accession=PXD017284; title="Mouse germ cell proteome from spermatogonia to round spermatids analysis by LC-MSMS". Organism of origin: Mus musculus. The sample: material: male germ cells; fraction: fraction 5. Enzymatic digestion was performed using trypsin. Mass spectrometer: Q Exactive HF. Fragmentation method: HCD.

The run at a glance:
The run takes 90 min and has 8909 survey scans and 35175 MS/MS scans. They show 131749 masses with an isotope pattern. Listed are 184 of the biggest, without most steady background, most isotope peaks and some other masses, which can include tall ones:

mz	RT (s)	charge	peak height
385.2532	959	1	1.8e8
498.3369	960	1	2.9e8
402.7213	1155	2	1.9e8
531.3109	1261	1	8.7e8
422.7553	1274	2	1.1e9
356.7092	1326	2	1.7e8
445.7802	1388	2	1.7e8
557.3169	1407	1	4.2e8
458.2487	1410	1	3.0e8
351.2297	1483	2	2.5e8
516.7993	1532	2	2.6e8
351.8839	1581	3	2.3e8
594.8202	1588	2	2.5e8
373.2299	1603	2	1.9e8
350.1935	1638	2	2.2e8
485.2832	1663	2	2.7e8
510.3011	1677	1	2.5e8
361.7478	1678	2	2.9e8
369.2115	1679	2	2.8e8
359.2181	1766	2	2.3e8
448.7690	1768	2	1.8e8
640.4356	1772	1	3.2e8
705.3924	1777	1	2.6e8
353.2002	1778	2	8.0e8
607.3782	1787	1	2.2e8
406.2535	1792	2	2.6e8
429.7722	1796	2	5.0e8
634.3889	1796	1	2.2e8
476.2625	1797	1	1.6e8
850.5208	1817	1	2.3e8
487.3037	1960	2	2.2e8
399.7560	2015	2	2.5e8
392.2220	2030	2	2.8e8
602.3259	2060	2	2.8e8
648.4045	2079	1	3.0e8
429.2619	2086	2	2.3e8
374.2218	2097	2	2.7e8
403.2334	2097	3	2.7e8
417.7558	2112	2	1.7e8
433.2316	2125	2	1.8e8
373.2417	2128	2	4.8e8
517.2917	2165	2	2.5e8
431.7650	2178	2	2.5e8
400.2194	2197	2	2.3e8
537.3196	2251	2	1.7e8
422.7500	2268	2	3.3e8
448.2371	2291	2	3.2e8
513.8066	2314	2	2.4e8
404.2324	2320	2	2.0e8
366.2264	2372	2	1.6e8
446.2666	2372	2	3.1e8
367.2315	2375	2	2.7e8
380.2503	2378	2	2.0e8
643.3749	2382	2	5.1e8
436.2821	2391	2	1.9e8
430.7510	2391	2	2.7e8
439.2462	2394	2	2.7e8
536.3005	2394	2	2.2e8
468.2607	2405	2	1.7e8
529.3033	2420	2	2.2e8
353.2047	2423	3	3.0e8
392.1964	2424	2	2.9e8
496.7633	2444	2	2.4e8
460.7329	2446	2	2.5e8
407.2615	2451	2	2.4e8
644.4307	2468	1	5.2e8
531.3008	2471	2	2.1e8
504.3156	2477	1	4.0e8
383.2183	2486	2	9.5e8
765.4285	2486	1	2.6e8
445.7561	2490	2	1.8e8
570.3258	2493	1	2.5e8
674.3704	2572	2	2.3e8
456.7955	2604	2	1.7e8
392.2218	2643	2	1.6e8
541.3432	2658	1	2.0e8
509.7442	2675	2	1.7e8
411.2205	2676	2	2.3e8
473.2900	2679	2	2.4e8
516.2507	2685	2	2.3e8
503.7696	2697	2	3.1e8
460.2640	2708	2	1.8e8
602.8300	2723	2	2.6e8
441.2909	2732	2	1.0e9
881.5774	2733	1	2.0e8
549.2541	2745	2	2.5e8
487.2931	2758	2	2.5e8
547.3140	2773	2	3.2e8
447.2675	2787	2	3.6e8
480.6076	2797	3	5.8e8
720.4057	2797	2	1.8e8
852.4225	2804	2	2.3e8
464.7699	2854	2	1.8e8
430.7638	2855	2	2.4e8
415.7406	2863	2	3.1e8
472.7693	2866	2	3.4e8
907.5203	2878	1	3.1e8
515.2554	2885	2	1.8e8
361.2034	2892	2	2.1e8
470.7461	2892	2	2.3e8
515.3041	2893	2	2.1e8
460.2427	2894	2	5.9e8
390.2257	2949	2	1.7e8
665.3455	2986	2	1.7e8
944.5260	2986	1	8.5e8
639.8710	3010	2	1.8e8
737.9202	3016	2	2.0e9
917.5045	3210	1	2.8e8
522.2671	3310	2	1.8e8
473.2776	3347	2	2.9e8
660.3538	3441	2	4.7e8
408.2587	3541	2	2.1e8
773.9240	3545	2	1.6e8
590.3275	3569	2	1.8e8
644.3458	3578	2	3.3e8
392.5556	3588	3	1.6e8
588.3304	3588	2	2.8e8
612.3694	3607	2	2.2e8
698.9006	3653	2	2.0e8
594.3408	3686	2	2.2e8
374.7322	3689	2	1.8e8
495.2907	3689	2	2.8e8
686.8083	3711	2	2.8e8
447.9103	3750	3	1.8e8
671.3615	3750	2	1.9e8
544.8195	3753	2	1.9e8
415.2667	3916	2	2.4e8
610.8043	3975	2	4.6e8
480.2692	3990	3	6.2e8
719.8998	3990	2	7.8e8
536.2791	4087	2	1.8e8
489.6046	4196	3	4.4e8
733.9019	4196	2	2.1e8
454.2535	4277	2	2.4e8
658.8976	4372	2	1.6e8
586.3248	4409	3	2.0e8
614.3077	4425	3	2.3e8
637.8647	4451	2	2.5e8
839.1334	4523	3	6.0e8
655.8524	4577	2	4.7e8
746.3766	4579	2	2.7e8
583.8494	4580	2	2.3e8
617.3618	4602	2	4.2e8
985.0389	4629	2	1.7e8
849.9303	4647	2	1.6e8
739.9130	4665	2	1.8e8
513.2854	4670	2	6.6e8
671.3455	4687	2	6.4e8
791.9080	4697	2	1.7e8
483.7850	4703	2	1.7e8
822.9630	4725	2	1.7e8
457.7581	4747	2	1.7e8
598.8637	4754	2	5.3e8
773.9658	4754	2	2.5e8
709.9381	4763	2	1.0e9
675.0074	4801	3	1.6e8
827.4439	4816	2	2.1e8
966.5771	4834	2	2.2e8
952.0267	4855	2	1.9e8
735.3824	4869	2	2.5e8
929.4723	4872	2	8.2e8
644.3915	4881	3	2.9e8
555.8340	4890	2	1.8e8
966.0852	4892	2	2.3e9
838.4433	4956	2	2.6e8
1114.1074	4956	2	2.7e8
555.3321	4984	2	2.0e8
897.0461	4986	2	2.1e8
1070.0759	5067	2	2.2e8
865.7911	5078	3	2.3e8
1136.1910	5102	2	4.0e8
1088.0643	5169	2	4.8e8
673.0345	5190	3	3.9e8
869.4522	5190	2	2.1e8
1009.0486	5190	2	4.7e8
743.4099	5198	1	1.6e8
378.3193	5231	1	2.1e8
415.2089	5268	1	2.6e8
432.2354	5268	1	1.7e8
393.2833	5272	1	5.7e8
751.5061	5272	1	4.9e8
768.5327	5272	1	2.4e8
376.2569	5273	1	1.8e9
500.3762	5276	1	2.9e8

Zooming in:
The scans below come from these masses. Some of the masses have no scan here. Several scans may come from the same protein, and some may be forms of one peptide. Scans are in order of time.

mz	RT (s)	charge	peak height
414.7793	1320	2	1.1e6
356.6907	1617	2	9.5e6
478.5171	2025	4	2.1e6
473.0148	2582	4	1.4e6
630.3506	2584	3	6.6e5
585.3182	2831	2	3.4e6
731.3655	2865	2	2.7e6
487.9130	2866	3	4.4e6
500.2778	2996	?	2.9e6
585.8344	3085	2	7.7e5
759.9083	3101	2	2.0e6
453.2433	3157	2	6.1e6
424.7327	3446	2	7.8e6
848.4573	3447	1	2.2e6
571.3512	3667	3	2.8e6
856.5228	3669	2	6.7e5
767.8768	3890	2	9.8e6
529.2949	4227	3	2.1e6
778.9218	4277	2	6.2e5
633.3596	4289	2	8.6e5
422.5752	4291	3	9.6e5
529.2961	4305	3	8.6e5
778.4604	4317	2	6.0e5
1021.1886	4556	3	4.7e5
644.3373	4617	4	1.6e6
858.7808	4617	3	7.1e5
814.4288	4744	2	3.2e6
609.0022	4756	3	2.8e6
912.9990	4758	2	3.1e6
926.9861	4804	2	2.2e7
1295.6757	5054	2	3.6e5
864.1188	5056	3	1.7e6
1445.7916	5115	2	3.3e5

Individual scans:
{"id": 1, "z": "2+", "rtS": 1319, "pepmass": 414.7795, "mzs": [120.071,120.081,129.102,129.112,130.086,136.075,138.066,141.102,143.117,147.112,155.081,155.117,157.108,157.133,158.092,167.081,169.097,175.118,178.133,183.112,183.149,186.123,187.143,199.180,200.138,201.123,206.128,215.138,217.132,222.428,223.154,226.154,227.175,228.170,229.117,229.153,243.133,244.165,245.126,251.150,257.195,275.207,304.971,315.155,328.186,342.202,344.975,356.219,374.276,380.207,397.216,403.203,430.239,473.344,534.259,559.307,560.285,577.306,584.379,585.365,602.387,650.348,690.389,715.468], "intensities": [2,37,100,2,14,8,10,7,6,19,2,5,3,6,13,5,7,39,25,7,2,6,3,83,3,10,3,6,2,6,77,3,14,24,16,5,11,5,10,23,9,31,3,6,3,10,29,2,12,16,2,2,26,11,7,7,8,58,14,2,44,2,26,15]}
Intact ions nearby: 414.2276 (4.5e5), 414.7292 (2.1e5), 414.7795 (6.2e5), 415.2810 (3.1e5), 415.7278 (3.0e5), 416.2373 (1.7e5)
Putative peptide: LIEVVKK
Conf.: firm, 99%
Competing matches: -
Annotated peaks: y1-H2O 129.102 | a2 199.180 | y5 602.387 | y2 275.207 | y1 147.112 | y6 715.468 | b2 227.175 | y1-NH3 130.086 | y5-H2O 584.379 | y3 374.276 | y4 473.344 | int IEV 342.202 | y2-H2O 257.195 | int EVV 328.186 | b3 356.219 | y5-NH3 585.365

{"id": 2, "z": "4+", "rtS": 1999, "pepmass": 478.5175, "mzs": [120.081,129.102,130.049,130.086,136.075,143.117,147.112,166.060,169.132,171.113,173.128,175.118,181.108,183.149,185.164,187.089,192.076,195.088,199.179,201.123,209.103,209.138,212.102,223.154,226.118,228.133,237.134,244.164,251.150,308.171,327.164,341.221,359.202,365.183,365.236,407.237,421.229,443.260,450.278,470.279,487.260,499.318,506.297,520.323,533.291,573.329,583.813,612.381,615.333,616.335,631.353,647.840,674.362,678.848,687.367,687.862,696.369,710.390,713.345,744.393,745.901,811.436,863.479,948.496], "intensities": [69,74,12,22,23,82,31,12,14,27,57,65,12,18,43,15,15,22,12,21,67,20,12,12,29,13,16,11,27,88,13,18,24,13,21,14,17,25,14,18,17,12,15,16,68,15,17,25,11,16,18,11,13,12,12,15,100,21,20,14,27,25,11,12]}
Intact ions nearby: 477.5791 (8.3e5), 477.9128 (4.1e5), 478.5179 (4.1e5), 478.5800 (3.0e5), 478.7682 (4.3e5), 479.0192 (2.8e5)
Putative peptide: IVAHVPQTPVRPETPNR
Conf.: firm, 99%
Competing matches: -
Annotated peaks: y12++ 696.369 | int VAH 308.171 | y9++ 533.291 | y1 175.118 | a2 185.164 | y13++ 745.901 | y6 713.345 | y10++ 583.813 | y4 487.260 | b5 520.323 | y12-NH3++ 687.862 | int PVRP 450.278 | int VAHV 407.237 | int PQT 327.164 | y12-H2O++ 687.367 | y11++ 647.840
Probable second peptide in the scan: AVSLLHTHTIPSR [z=3] - b2 171.113 | y3 359.202 | y5 573.329 | y6 710.390 | y7 811.436 | y8 948.496

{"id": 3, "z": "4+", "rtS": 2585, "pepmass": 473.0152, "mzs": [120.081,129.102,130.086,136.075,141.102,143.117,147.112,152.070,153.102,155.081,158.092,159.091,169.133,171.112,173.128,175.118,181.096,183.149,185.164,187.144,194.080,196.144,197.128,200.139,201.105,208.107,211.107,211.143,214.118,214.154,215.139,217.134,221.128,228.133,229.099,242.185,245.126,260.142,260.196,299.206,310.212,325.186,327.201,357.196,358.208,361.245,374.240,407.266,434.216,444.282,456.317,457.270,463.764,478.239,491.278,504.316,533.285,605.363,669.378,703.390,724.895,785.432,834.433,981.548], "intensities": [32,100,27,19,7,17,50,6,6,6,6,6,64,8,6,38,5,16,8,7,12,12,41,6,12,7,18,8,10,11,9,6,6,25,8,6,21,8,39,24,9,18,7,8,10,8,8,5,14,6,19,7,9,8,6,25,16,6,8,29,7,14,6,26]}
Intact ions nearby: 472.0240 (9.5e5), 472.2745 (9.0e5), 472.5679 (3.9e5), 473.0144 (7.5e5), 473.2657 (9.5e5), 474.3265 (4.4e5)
Putative peptide: VQPVQPMKPVSGHPFLK
Conf.: firm, 99%
Competing matches: -
Annotated peaks: y1-H2O 129.102 | y1 147.112 | y2 260.196 | imm F 120.081 | y1-NH3 130.086 | y9 981.548 | y4 504.316 | b2 228.133 | b2-NH3 211.107 | b3 325.186 | y7 785.432 | int PFL 358.208 | int PMK 357.196 | y12++ 669.378 | int PVSGH 478.239 | a2 200.139 | y9++ 491.278 | y2-H2O 242.185 | y3 407.266

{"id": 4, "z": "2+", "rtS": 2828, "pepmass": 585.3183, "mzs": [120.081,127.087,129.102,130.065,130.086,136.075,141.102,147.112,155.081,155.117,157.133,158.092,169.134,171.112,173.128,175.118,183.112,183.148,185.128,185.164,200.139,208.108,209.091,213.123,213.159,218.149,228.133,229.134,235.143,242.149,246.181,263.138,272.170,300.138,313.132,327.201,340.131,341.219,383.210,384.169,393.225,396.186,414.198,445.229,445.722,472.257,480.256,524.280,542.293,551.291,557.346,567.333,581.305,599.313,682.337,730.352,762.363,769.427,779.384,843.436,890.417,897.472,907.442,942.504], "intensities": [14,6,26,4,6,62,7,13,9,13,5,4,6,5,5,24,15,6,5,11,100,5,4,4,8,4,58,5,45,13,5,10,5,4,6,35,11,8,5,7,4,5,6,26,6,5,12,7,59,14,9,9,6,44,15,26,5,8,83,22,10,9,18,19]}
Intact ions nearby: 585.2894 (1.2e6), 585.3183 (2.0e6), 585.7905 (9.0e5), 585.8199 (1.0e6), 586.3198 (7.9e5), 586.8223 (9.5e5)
Putative peptide: NIVLMGPPGSGK
Conf.: firm, 99%
Competing matches: -
Annotated peaks: a2 200.139 | y6 542.293 | b2 228.133 | y7 599.313 | b3 327.201 | y1-H2O 129.102 | y8 730.352 | y9 843.436 | y10 942.504 | y1 147.112 | int IV-CO 185.164 | y6-NH3++ 263.138 | int GP 155.081 | int IV 213.159 | y6-H2O 524.280 | y1-NH3 130.086 | y7-H2O 581.305 | int GP-CO 127.087 | int PPGSG 396.186
Probable second peptide in the scan: YVQPMASFAR [z=2] - y1 175.118 | y3 393.225 | y4 480.256 | y5 551.291 | y7 779.384 | y8 907.442

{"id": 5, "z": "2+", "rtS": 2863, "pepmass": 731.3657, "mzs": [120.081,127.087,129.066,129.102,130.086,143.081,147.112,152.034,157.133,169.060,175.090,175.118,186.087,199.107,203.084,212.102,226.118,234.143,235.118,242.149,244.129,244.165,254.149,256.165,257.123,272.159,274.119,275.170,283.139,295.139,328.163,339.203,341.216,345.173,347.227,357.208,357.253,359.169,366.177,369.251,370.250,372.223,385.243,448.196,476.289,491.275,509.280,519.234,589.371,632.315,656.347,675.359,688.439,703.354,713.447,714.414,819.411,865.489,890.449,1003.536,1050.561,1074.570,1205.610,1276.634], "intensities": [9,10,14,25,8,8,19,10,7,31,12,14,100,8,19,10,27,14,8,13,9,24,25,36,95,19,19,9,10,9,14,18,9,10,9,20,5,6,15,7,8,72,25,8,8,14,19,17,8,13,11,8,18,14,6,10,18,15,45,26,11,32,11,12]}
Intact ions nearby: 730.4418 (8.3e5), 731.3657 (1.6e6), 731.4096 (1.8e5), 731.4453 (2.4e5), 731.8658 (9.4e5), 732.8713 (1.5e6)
Putative peptide: GQAMAIAYFHPQK
Conf.: firm, 99%
Competing matches: -
Annotated peaks: b2 186.087 | b3 257.123 | y3 372.223 | y7 890.449 | int AIA 256.165 | y9 1074.570 | b2-NH3 169.060 | int PQ 226.118 | y8 1003.536 | y1-H2O 129.102 | int AMA 274.119 | int AM 203.084 | y4 509.280 | y1 147.112 | y6 819.411 | int AYFH 519.234 | int AM-CO 175.090 | y10 1205.610 | y5 656.347 | y2 275.170 | imm F 120.081 | int HP 235.118 | int YFH 448.196 | y1-NH3 130.086

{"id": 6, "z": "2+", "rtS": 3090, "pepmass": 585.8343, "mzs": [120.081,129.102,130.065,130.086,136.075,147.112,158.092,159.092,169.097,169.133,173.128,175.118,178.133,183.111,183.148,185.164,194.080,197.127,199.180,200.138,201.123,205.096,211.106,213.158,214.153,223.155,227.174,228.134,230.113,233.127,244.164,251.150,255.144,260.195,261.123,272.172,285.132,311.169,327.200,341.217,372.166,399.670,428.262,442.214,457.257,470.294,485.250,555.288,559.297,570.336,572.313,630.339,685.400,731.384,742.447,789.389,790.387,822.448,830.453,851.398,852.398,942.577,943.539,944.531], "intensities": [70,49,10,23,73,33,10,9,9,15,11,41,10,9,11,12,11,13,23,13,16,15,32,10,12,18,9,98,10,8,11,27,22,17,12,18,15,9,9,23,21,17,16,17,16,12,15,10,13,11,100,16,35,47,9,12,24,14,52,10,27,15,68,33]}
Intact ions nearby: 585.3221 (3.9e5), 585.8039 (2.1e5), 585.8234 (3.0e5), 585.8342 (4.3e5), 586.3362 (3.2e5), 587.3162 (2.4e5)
Putative peptide: VQIVTAMGVPR
Conf.: firm, 99%
Competing matches: -
Annotated peaks: b2 228.134 | y9 943.539 | y8 830.453 | y7 731.384 | y1 175.118 | b2-NH3 211.106 | b3 341.217 | y2-NH3 255.144 | y2 272.172 | y4 428.262 | y6 630.339 | y5 559.297 | a2 200.138 | y1-NH3 158.092

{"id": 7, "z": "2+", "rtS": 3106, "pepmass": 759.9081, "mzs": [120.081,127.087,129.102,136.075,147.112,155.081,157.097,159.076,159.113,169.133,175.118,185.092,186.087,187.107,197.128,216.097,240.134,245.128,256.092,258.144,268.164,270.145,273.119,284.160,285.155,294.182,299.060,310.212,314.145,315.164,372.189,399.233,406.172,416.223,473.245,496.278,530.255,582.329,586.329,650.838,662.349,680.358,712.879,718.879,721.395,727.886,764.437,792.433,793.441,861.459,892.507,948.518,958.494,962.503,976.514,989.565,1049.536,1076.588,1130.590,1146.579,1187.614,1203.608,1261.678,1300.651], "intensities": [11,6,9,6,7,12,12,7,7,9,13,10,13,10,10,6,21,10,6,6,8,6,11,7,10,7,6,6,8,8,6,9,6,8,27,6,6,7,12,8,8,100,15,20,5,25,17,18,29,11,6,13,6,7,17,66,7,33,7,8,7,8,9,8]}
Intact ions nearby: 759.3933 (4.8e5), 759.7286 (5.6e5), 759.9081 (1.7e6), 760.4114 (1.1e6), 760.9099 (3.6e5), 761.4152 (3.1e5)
Putative peptide: ASVGQSPVLPSTTFK
Conf.: firm, 99%
Competing matches: -
Annotated peaks: y6 680.358 | y9 989.565 | y10 1076.588 | y7 793.441 | b3-H2O 240.134 | int GQ 186.087 | int VG 157.097 | int GQS 273.119 | imm F 120.081 | int VGQ 285.155 | int PV 197.128 | int SV 187.107 | int SP 185.092 | y12 1261.678 | int PV-CO 169.133 | y1-H2O 129.102 | b4 315.164 | y6-H2O 662.349 | int SPV 284.160 | b2 159.076 | int SV-CO 159.113 | y1 147.112 | y11-NH3 1187.614 | y2 294.182 | y8 892.507 | b6 530.255 | y4 496.278 | int PVL 310.212 | int QS 216.097 | int SVGQ 372.189 | b3 258.144

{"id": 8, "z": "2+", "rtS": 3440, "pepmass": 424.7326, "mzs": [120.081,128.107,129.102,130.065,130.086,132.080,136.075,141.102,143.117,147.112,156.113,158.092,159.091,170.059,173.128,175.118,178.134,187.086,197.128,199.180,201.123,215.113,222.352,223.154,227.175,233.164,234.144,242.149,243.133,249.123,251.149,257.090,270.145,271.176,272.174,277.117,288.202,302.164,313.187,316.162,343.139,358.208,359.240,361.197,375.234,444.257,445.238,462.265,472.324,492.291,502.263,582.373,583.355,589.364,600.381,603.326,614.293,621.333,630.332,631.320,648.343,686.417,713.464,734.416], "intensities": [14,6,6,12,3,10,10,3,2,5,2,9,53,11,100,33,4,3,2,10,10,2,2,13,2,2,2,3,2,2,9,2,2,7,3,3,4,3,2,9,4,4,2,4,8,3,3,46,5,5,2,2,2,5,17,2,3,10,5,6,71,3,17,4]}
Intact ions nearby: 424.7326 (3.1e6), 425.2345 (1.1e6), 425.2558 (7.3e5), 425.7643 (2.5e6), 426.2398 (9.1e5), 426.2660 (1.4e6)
Putative peptide: SLWSSLR
Conf.: firm, 99%
Competing matches: -
Annotated peaks: a2 173.128 | y5 648.343 | imm W 159.091 | y4 462.265 | y1 175.118 | b2 201.123 | y5-NH3++ 316.162 | y1-NH3 158.092 | y3 375.234 | y2-NH3 271.176 | y5-NH3 631.320 | y5-H2O 630.332 | y2 288.202 | y3-NH3 358.208 | y4-NH3 445.238 | y4-H2O 444.257

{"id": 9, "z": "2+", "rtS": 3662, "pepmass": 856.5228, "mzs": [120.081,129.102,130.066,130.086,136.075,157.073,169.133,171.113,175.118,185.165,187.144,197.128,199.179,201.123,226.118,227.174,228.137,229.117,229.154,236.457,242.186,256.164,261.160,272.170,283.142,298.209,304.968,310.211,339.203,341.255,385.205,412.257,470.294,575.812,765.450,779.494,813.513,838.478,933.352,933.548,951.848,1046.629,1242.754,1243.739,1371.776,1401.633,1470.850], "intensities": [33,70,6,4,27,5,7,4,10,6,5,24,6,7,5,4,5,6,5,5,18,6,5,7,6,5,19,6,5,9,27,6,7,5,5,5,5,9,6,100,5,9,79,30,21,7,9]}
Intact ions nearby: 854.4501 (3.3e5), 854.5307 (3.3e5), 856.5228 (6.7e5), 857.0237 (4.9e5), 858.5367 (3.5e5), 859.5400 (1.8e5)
Putative peptide: IKVEPVIPAPSPVIPR
Conf.: firm, 99%
Competing matches: -
Annotated peaks: y9 933.548 | y12 1242.754 | int PV 197.128 | y13 1371.776 | b2 242.186 | y1 175.118 | y14 1470.850 | b3 341.255 | y10 1046.629 | int VE-CO 201.123 | b4 470.294 | int PV-CO 169.133 | y2 272.170 | int VE 229.117 | int PVI 310.211 | b7 779.494 | y7 765.450

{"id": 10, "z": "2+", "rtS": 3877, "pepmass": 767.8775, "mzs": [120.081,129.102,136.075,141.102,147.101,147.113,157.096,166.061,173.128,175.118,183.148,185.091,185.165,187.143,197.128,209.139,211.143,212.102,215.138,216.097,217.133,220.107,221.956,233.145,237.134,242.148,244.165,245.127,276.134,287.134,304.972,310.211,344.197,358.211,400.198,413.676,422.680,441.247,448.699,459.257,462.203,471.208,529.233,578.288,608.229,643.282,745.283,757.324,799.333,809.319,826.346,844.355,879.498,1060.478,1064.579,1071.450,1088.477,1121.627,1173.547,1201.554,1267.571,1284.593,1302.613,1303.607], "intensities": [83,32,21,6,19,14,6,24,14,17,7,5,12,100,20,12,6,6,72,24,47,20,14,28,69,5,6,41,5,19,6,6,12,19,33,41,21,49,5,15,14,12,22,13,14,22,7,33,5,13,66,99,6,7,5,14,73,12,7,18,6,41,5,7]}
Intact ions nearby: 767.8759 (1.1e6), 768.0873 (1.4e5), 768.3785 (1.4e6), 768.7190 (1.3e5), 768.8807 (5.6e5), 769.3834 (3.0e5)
Putative peptide: none found

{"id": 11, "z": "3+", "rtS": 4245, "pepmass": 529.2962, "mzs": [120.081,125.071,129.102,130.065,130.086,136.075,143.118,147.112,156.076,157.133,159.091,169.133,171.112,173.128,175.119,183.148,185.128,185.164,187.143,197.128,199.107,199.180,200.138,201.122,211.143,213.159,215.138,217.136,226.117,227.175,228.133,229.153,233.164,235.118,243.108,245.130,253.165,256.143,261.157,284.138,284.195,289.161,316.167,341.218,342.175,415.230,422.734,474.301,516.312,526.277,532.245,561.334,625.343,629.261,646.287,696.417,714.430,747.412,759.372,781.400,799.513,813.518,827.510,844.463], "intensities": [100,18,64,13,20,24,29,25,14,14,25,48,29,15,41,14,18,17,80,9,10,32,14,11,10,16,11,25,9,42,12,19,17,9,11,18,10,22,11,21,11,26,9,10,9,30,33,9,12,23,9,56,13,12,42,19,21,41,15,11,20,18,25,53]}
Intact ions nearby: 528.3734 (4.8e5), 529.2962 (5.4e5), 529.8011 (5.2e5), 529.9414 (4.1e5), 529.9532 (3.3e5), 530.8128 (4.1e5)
Putative peptide: LRPLFSLLNQN(+0.98)NR
Conf.: fair, 75%
Competing matches: LRPLFSLLNQNN(+0.98)R [speculative, 20%]
Positional isomers that this scan does not fully resolve.
Annotated peaks for the leading candidate: imm F 120.081 | y5 646.287 | y1 175.119 | y2 289.161 | b7 827.510 | b6 714.430 | a7 799.513 | b6-H2O 696.417 | y6 759.372 | y5-NH3 629.261 | int LLN 341.218 | b2-NH3 253.165 | y4 532.245

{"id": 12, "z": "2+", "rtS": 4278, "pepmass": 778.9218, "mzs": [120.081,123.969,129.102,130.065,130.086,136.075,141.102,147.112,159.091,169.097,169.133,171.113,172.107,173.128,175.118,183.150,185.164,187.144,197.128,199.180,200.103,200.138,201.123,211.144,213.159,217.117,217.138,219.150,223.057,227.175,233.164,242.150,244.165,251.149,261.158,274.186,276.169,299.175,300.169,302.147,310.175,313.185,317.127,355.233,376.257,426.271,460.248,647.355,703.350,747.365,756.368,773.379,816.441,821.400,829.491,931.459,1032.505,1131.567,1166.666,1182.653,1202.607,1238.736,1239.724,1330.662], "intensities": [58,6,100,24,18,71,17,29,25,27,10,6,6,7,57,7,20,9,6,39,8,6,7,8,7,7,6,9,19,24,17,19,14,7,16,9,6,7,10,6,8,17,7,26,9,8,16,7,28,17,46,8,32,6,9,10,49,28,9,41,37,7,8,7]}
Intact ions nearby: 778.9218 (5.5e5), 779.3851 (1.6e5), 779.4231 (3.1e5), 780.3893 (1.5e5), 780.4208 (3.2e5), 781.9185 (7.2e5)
Putative peptide: LLQAVTDLGWSRPT
Conf.: firm, 99%
Competing matches: -
Annotated peaks: y9 1032.505 | a2 199.180 | y11 1202.607 | y7 816.441 | y6 703.350 | y10 1131.567 | b3 355.233 | imm W 159.091 | b2 227.175 | int LQA 313.185 | y4 460.248 | y8 931.459 | b4 426.271 | y12 1330.662 | y2 217.117

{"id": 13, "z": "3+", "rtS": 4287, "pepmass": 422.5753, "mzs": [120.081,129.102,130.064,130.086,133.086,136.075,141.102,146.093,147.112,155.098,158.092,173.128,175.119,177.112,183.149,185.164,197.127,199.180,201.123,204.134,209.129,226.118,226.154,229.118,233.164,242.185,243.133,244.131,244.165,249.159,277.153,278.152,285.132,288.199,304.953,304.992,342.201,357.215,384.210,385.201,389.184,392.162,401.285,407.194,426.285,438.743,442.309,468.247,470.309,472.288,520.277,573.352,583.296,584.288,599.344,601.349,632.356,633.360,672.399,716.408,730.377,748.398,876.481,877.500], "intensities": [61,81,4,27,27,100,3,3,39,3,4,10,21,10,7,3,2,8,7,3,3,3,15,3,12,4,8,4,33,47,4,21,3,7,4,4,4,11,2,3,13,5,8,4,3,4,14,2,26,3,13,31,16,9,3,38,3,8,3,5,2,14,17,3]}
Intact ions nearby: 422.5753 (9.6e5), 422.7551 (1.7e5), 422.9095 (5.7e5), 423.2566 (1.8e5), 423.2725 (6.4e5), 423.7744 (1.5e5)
Putative peptide: LYIKDILEMK
Conf.: firm, 99%
Competing matches: -
Annotated peaks: imm Y 136.075 | y1-H2O 129.102 | a2 249.159 | y1 147.112 | y1-NH3 130.086 | y2 278.152 | y7 876.481 | y4 520.277 | y3-H2O 389.184 | b5 633.360 | y3 407.194 | int DIL 342.201 | b2 277.153 | y7++ 438.743 | y6-H2O 730.377

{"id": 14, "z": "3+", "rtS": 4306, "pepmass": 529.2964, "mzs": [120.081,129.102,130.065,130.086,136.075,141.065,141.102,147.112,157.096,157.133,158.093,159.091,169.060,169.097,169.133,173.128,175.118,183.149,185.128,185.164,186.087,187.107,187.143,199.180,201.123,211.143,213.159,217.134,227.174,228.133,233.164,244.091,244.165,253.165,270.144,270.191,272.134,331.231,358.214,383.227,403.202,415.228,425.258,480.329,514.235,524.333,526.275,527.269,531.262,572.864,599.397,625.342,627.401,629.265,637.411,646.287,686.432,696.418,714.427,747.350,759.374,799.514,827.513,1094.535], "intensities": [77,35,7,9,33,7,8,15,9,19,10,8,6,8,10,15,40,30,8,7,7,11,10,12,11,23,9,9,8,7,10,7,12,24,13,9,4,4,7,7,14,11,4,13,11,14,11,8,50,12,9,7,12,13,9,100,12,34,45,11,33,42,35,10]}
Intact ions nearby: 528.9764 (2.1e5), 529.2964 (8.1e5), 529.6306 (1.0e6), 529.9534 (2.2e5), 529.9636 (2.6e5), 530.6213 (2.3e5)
Putative peptide: LRPLFSLLN(+0.98)QNNR
Conf.: firm, 99%
Competing matches: -
Annotated peaks: y5 646.287 | imm F 120.081 | y4 531.262 | b6 714.427 | a7 799.514 | y1 175.118 | b7 827.513 | b6-H2O 696.418 | y6 759.374 | int PL-CO 183.149 | b2-NH3 253.165 | int PL 211.143 | int SL-CO 173.128 | y3 403.202 | b4 480.329 | y5-NH3 629.265 | int LL-CO 199.180 | b5 627.401 | a6 686.432 | y4-NH3 514.235 | int SL 201.123 | y1-NH3 158.093 | a5 599.397 | b2 270.191 | int LL 227.174 | int N(+0.98)Q 244.091 | int PLF 358.214 | y2-NH3 272.134

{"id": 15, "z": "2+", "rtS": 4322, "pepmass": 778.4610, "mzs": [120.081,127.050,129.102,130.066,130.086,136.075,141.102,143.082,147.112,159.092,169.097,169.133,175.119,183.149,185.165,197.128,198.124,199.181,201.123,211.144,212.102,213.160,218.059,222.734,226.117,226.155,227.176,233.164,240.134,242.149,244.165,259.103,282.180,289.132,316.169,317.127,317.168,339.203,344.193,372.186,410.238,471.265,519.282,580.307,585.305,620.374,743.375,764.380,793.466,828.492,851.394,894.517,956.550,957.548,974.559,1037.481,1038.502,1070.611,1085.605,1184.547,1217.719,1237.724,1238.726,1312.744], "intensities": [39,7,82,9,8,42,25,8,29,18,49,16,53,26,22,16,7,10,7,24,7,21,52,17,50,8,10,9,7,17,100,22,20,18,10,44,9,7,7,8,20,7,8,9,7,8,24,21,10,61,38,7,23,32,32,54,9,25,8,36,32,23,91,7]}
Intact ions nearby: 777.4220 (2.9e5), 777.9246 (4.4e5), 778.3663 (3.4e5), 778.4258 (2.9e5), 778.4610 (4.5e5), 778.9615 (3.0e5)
Putative peptide: LPQPLAIHTLLDPK
Conf.: good, 90%
Competing matches: -
Annotated peaks: y2 244.165 | y1-H2O 129.102 | y11 1217.719 | y1 147.112 | a2 183.149 | b2 211.144 | b6 620.374 | y2-H2O 226.155 | y1-NH3 130.086 | b3 339.203 | b12 1312.744
Probable second peptide in the scan: C(+57.02)GVPAIQPVLSGLSR [z=2] - y1 175.119 | b2 218.059 | b3 317.127 | y8 828.492 | y9 956.550 | y12 1237.724

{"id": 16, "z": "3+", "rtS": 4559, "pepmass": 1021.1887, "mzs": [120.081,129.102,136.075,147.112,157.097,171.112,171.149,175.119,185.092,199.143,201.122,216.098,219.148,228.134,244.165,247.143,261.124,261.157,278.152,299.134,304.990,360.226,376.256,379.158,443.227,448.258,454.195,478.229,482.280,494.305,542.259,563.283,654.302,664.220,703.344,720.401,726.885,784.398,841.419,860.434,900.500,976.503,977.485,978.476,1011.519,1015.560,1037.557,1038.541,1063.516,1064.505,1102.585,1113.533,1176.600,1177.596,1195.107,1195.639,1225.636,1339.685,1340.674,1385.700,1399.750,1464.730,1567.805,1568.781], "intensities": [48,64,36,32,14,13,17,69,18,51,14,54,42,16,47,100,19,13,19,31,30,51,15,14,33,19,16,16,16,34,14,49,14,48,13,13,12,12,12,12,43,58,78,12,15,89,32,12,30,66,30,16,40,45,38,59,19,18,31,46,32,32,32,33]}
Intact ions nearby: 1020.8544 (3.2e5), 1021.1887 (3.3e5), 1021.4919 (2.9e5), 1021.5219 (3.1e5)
Putative peptide: LGAPSNMPPTFPYISSPSISPPTPEPLHK with an M+2 precursor
Conf.: good, 90%
Competing matches: -
Annotated peaks: y9 1015.560 | y1-H2O 129.102 | imm F 120.081 | y8-H2O 900.500 | imm Y 136.075 | y4 494.305 | int PPTF 443.227 | y1 147.112 | y28-H2O++ 1464.730 | y13 1399.750 | int PSN 299.134 | y10 1102.585 | b11 1113.533 | b2 171.112 | int PPTFPY 703.344 | y6 720.401 | y19-H2O++ 1038.541

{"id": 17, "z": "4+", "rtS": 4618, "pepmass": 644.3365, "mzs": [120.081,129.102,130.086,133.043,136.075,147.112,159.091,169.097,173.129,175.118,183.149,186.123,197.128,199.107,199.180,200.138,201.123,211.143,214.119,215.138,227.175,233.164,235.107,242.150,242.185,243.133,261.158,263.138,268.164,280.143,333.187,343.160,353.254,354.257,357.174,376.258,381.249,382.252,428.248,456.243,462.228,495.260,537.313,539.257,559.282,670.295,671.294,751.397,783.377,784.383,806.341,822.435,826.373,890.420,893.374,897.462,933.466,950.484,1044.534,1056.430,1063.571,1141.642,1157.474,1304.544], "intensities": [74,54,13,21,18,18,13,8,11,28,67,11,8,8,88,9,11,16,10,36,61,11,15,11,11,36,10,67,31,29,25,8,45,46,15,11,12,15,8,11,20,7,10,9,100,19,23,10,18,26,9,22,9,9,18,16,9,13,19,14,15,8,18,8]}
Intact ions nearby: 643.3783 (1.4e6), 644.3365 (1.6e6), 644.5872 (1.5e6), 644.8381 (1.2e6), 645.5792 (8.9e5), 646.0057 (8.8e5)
Putative peptide: ILLENVLKPLHFTYSSC(+57.02)PEASR
Conf.: firm, 99%
Competing matches: -
Annotated peaks: y5 559.282 | a2 199.180 | imm F 120.081 | b2 227.175 | y5++ 280.143 | y1 175.118 | y3 333.187 | imm C(cam) 133.043 | y4 462.228 | y20+++ 783.377 | imm Y 136.075 | y10 1157.474 | y8 893.374 | int LEN 357.174 | y9 1056.430 | int LENV 456.243 | y7 806.341 | y15++ 890.420 | y14++ 826.373 | int ENV 343.160 | y11 1304.544

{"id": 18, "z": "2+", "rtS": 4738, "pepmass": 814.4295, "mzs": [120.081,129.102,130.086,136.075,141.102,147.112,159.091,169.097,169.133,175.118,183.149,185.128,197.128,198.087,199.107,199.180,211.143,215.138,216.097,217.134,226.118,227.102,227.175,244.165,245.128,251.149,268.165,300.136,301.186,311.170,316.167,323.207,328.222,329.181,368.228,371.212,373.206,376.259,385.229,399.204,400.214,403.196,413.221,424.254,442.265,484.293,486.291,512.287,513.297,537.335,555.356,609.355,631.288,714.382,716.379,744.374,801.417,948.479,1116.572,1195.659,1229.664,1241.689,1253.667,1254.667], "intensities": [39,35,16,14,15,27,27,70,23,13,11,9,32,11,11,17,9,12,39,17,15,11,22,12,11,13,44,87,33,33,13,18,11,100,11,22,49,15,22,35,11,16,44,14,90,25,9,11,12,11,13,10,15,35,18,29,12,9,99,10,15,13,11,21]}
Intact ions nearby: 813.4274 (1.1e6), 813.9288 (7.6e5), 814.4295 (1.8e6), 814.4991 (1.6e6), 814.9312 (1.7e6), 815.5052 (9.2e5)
Putative peptide: VPAMLPAFSPMLPEK
Conf.: firm, 99%
Competing matches: -
Annotated peaks: y10 1116.572 | int PAM 300.136 | y3 373.206 | b3 268.165 | int PAML 413.221 | imm F 120.081 | b4 399.204 | y1-H2O 129.102 | y6 714.382 | b2 197.128 | y1 147.112 | a5 484.293 | a2 169.133 | a4 371.212 | y13++ 716.379 | y1-NH3 130.086 | int PAFS 403.196 | int PAFSPM 631.288 | y11 1229.664 | int AML 316.167 | y7 801.417 | b5 512.287 | y4 486.291 | y8 948.479

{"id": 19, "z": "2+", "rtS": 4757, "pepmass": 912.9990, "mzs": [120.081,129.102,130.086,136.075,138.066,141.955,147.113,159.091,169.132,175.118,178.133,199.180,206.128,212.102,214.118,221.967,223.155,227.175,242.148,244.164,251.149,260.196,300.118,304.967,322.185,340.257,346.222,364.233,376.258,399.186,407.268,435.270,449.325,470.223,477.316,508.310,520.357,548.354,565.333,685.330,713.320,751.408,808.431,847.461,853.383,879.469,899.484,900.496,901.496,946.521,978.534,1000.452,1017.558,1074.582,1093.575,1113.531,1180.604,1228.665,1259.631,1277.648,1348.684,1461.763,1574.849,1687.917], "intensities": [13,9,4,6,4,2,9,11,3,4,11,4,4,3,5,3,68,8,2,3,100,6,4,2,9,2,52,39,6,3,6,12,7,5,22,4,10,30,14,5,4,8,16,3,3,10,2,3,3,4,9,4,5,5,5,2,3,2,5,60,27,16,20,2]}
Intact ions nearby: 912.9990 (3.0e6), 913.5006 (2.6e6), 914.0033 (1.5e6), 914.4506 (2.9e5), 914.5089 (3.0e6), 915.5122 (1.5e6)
Putative peptide: HLLLAPSDVAGWGTFIK
Conf.: firm, 99%
Competing matches: -
Annotated peaks: b2 251.149 | a2 223.155 | y12 1277.648 | b3-H2O 346.222 | b3 364.233 | b5 548.354 | y13 1348.684 | b4 477.316 | y15 1574.849 | y14 1461.763 | y7 808.431 | y5 565.333 | imm F 120.081 | imm W 159.091 | y8 879.469 | a5 520.357 | y9 978.534 | y1 147.113 | y1-H2O 129.102 | int LL 227.175 | y6 751.408 | a4 449.325 | y2 260.196 | y3 407.268 | y12-H2O 1259.631 | b11 1074.582 | b10 1017.558 | y10 1093.575 | int PSDVA 470.223 | y1-NH3 130.086 | y4 508.310 | b9 946.521 | int LL-CO 199.180 | int PSD 300.118 | y11 1180.604 | int PSDV 399.186 | b8 847.461 | y16 1687.917 | int LLL 340.257

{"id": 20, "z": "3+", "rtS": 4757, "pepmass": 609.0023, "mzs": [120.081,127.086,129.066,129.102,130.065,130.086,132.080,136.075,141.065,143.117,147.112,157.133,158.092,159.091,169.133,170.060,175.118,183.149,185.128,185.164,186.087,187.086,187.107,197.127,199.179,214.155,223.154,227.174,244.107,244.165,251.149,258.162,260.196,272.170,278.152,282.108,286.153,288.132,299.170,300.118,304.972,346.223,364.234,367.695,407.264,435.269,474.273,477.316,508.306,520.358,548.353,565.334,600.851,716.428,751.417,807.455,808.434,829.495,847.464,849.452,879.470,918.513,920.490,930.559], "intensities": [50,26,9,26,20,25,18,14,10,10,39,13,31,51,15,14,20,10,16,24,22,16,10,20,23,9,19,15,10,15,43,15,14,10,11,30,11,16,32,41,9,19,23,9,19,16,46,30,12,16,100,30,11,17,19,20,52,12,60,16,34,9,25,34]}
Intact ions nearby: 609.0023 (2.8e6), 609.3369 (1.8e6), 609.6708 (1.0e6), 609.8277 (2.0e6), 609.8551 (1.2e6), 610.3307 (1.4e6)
Same neutral mass as scan 19, at another charge and at about the same time. The peaks in common include scan 19's y1, y2, y3, y4, y5, y6, y7 and y8.
Putative peptide: HLLLAPSDVAGWGTFIK
Conf.: firm, 99%
Competing matches: -
Annotated peaks: b5 548.353 | b8 847.464 | y7 808.434 | imm W 159.091 | imm F 120.081 | b2 251.149 | int PSD 300.118 | y1 147.112 | y8 879.470 | int PSD-H2O 282.108 | b4 477.316 | y5 565.334 | y1-H2O 129.102 | y1-NH3 130.086 | b3 364.234 | int LL-CO 199.179 | y6 751.417 | b3-H2O 346.223 | a2 223.154 | y3 407.264 | a5 520.358 | int LA 185.128 | int LL 227.174 | y2 260.196 | int LA-CO 157.133 | y4 508.306 | int GW 244.107 | int AG 129.066 | y6-NH3++ 367.695

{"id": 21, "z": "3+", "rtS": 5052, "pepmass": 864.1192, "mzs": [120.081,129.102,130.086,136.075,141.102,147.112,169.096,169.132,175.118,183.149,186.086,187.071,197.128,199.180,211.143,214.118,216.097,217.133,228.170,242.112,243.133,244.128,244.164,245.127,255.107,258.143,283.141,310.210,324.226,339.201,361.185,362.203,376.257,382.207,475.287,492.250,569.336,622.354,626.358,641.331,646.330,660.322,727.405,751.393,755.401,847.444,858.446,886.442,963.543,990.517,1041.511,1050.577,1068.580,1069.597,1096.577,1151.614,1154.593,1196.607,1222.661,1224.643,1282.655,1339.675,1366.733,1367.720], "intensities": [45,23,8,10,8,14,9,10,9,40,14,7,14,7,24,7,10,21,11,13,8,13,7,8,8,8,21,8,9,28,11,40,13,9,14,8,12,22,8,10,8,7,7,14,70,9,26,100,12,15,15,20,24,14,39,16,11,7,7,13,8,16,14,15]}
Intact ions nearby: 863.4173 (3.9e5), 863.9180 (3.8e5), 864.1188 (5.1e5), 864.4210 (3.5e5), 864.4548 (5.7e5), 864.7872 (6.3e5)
Putative peptide: RGELLGEMPIQGSATSVLEFLSQK
Conf.: firm, 99%
Competing matches: -
Annotated peaks: b8 886.442 | b7 755.401 | imm F 120.081 | int PI-CO 183.149 | y3 362.203 | b10 1096.577 | int PIQ 339.201 | precursor-NH3+++ 858.446 | a10 1068.580 | int PI 211.143 | y1-H2O 129.102 | y5 622.354 | y9 1050.577 | y10 1151.614 | y1 147.112 | y13 1366.733 | y6 751.393 | int QG 186.086 | y4 475.287 | b11 1224.643 | y8 963.543 | b5 569.336 | b12++ 641.331 | int SQ 216.097 | y7-NH3 847.444 | y2-NH3 258.143 | int EL 243.133 | y1-NH3 130.086 | b9++ 492.250 | b6 626.358 | int GE 187.071 | a7 727.405 | y11 1222.661

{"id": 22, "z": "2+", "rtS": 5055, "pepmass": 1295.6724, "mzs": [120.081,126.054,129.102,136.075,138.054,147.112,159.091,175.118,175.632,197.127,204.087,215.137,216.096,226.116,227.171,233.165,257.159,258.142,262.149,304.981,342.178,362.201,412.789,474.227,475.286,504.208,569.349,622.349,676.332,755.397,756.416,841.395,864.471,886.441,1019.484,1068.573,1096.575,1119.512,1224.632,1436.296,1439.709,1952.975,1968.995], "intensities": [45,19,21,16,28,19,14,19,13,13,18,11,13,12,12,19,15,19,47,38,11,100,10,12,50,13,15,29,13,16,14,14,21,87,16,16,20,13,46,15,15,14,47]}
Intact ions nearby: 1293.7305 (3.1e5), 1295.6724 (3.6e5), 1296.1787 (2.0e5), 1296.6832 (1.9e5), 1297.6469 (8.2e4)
The same neutral mass as scan 21, at another charge and at about the same time. The peaks in common include scan 21's b7, b8, b10, b11, y1, y3, y4 and y5.
Putative peptide: RGELLGEMPIQGSATSVLEFLSQK
Conf.: good, 90%
Competing matches: -
Annotated peaks: y3 362.201 | b8 886.441 | y4 475.286 | b19 1968.995 | b11 1224.632 | imm F 120.081 | y5 622.349 | y1-H2O 129.102 | y7 864.471 | b10 1096.575 | y1 147.112 | y2-NH3 258.142 | a10 1068.573 | b7 755.397 | y2-H2O 257.159 | b14 1439.709 | int SQ 216.096 | b13-NH3++ 676.332

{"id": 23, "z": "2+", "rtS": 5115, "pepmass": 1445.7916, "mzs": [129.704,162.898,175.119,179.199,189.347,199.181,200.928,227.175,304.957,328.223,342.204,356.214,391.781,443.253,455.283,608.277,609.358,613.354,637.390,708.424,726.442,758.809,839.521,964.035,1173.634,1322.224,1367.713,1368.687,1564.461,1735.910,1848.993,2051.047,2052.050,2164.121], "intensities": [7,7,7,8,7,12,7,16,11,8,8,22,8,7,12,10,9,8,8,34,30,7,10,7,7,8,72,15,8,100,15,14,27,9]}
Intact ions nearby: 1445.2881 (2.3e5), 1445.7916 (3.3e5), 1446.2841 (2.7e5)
Putative peptide: LLEVVTAISDIPTGIPVHLELASMTNR with an M+1 precursor
Conf.: good, 90%
Competing matches: -
Annotated peaks: y16 1735.910 | y12 1367.713 | b7-H2O 708.424 | b7 726.442 | y19 isotope 2052.050 | b3 356.214 | b2 227.175 | y17 1848.993 | y19 2051.047 | a2 199.181 | b4 455.283 | b8 839.521 | y5 608.277 | y20 2164.121 | int LEV 342.204 | b6-H2O 637.390 | a3 328.223 | y1 175.119

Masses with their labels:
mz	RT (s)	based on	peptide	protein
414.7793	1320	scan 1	LIEVVKK	Top2b
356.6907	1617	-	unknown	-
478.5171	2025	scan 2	IVAHVPQTPVRPETPNR	Taf3
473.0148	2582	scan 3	VQPVQPMKPVSGHPFLK	Ezh1
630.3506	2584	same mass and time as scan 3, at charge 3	VQPVQPMKPVSGHPFLK	Ezh1
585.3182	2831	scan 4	NIVLMGPPGSGK	Thnsl1
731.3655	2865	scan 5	GQAMAIAYFHPQK	Trmt2a
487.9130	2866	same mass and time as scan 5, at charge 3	GQAMAIAYFHPQK	Trmt2a
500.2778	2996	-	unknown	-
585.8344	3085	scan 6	VQIVTAMGVPR	Znfx1
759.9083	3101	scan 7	ASVGQSPVLPSTTFK	Rprd2
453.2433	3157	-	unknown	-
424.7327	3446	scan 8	SLWSSLR	Adpgk
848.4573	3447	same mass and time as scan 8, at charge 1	SLWSSLR	Adpgk
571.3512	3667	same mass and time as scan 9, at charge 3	IKVEPVIPAPSPVIPR	Taf3
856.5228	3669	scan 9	IKVEPVIPAPSPVIPR	Taf3
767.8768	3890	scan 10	unknown	-
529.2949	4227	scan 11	LRPLFSLLNQN(+0.98)NR (site uncertain)	Psmd5
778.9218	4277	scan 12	LLQAVTDLGWSRPT	Ddx56
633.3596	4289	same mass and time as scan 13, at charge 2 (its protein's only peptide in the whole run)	LYIKDILEMK	Stn1 (rests on one peptide)
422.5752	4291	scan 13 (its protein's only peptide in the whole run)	LYIKDILEMK	Stn1 (rests on one peptide)
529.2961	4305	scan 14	LRPLFSLLN(+0.98)QNNR	Psmd5
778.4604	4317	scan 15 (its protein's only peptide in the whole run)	LPQPLAIHTLLDPK	Ftsj1 (rests on one peptide)
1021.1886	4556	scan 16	LGAPSNMPPTFPYISSPSISPPTPEPLHK with an M+2 precursor	Taf3
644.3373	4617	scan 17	ILLENVLKPLHFTYSSC(+57.02)PEASR	Ube3c
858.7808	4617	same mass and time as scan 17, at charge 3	ILLENVLKPLHFTYSSC(+57.02)PEASR	Ube3c
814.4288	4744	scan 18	VPAMLPAFSPMLPEK	Taf3
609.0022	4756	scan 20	HLLLAPSDVAGWGTFIK	Ezh1
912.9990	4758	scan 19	HLLLAPSDVAGWGTFIK	Ezh1
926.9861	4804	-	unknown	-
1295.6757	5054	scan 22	RGELLGEMPIQGSATSVLEFLSQK	Gpatch1
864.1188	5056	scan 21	RGELLGEMPIQGSATSVLEFLSQK	Gpatch1
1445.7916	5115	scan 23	LLEVVTAISDIPTGIPVHLELASMTNR with an M+1 precursor	Adpgk

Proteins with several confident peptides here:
- Scans 2, 9, 16 and 18: 4 peptides of Transcription initiation factor TFIID subunit 3 (Taf3, Q5HZG4). These scans cover residues 326-342, 480-508, 675-689 and 748-763 of its 932 residues.
- Scans 3, 19 and 20: 2 peptides of Histone-lysine N-methyltransferase EZH1 (Ezh1, P70351). These scans cover residues 65-81 and 614-630 of its 747 residues.
- Scans 8 and 23: 2 peptides of ADP-dependent glucokinase (Adpgk, Q8VDL4). These scans cover residues 34-40 and 278-304 of its 496 residues.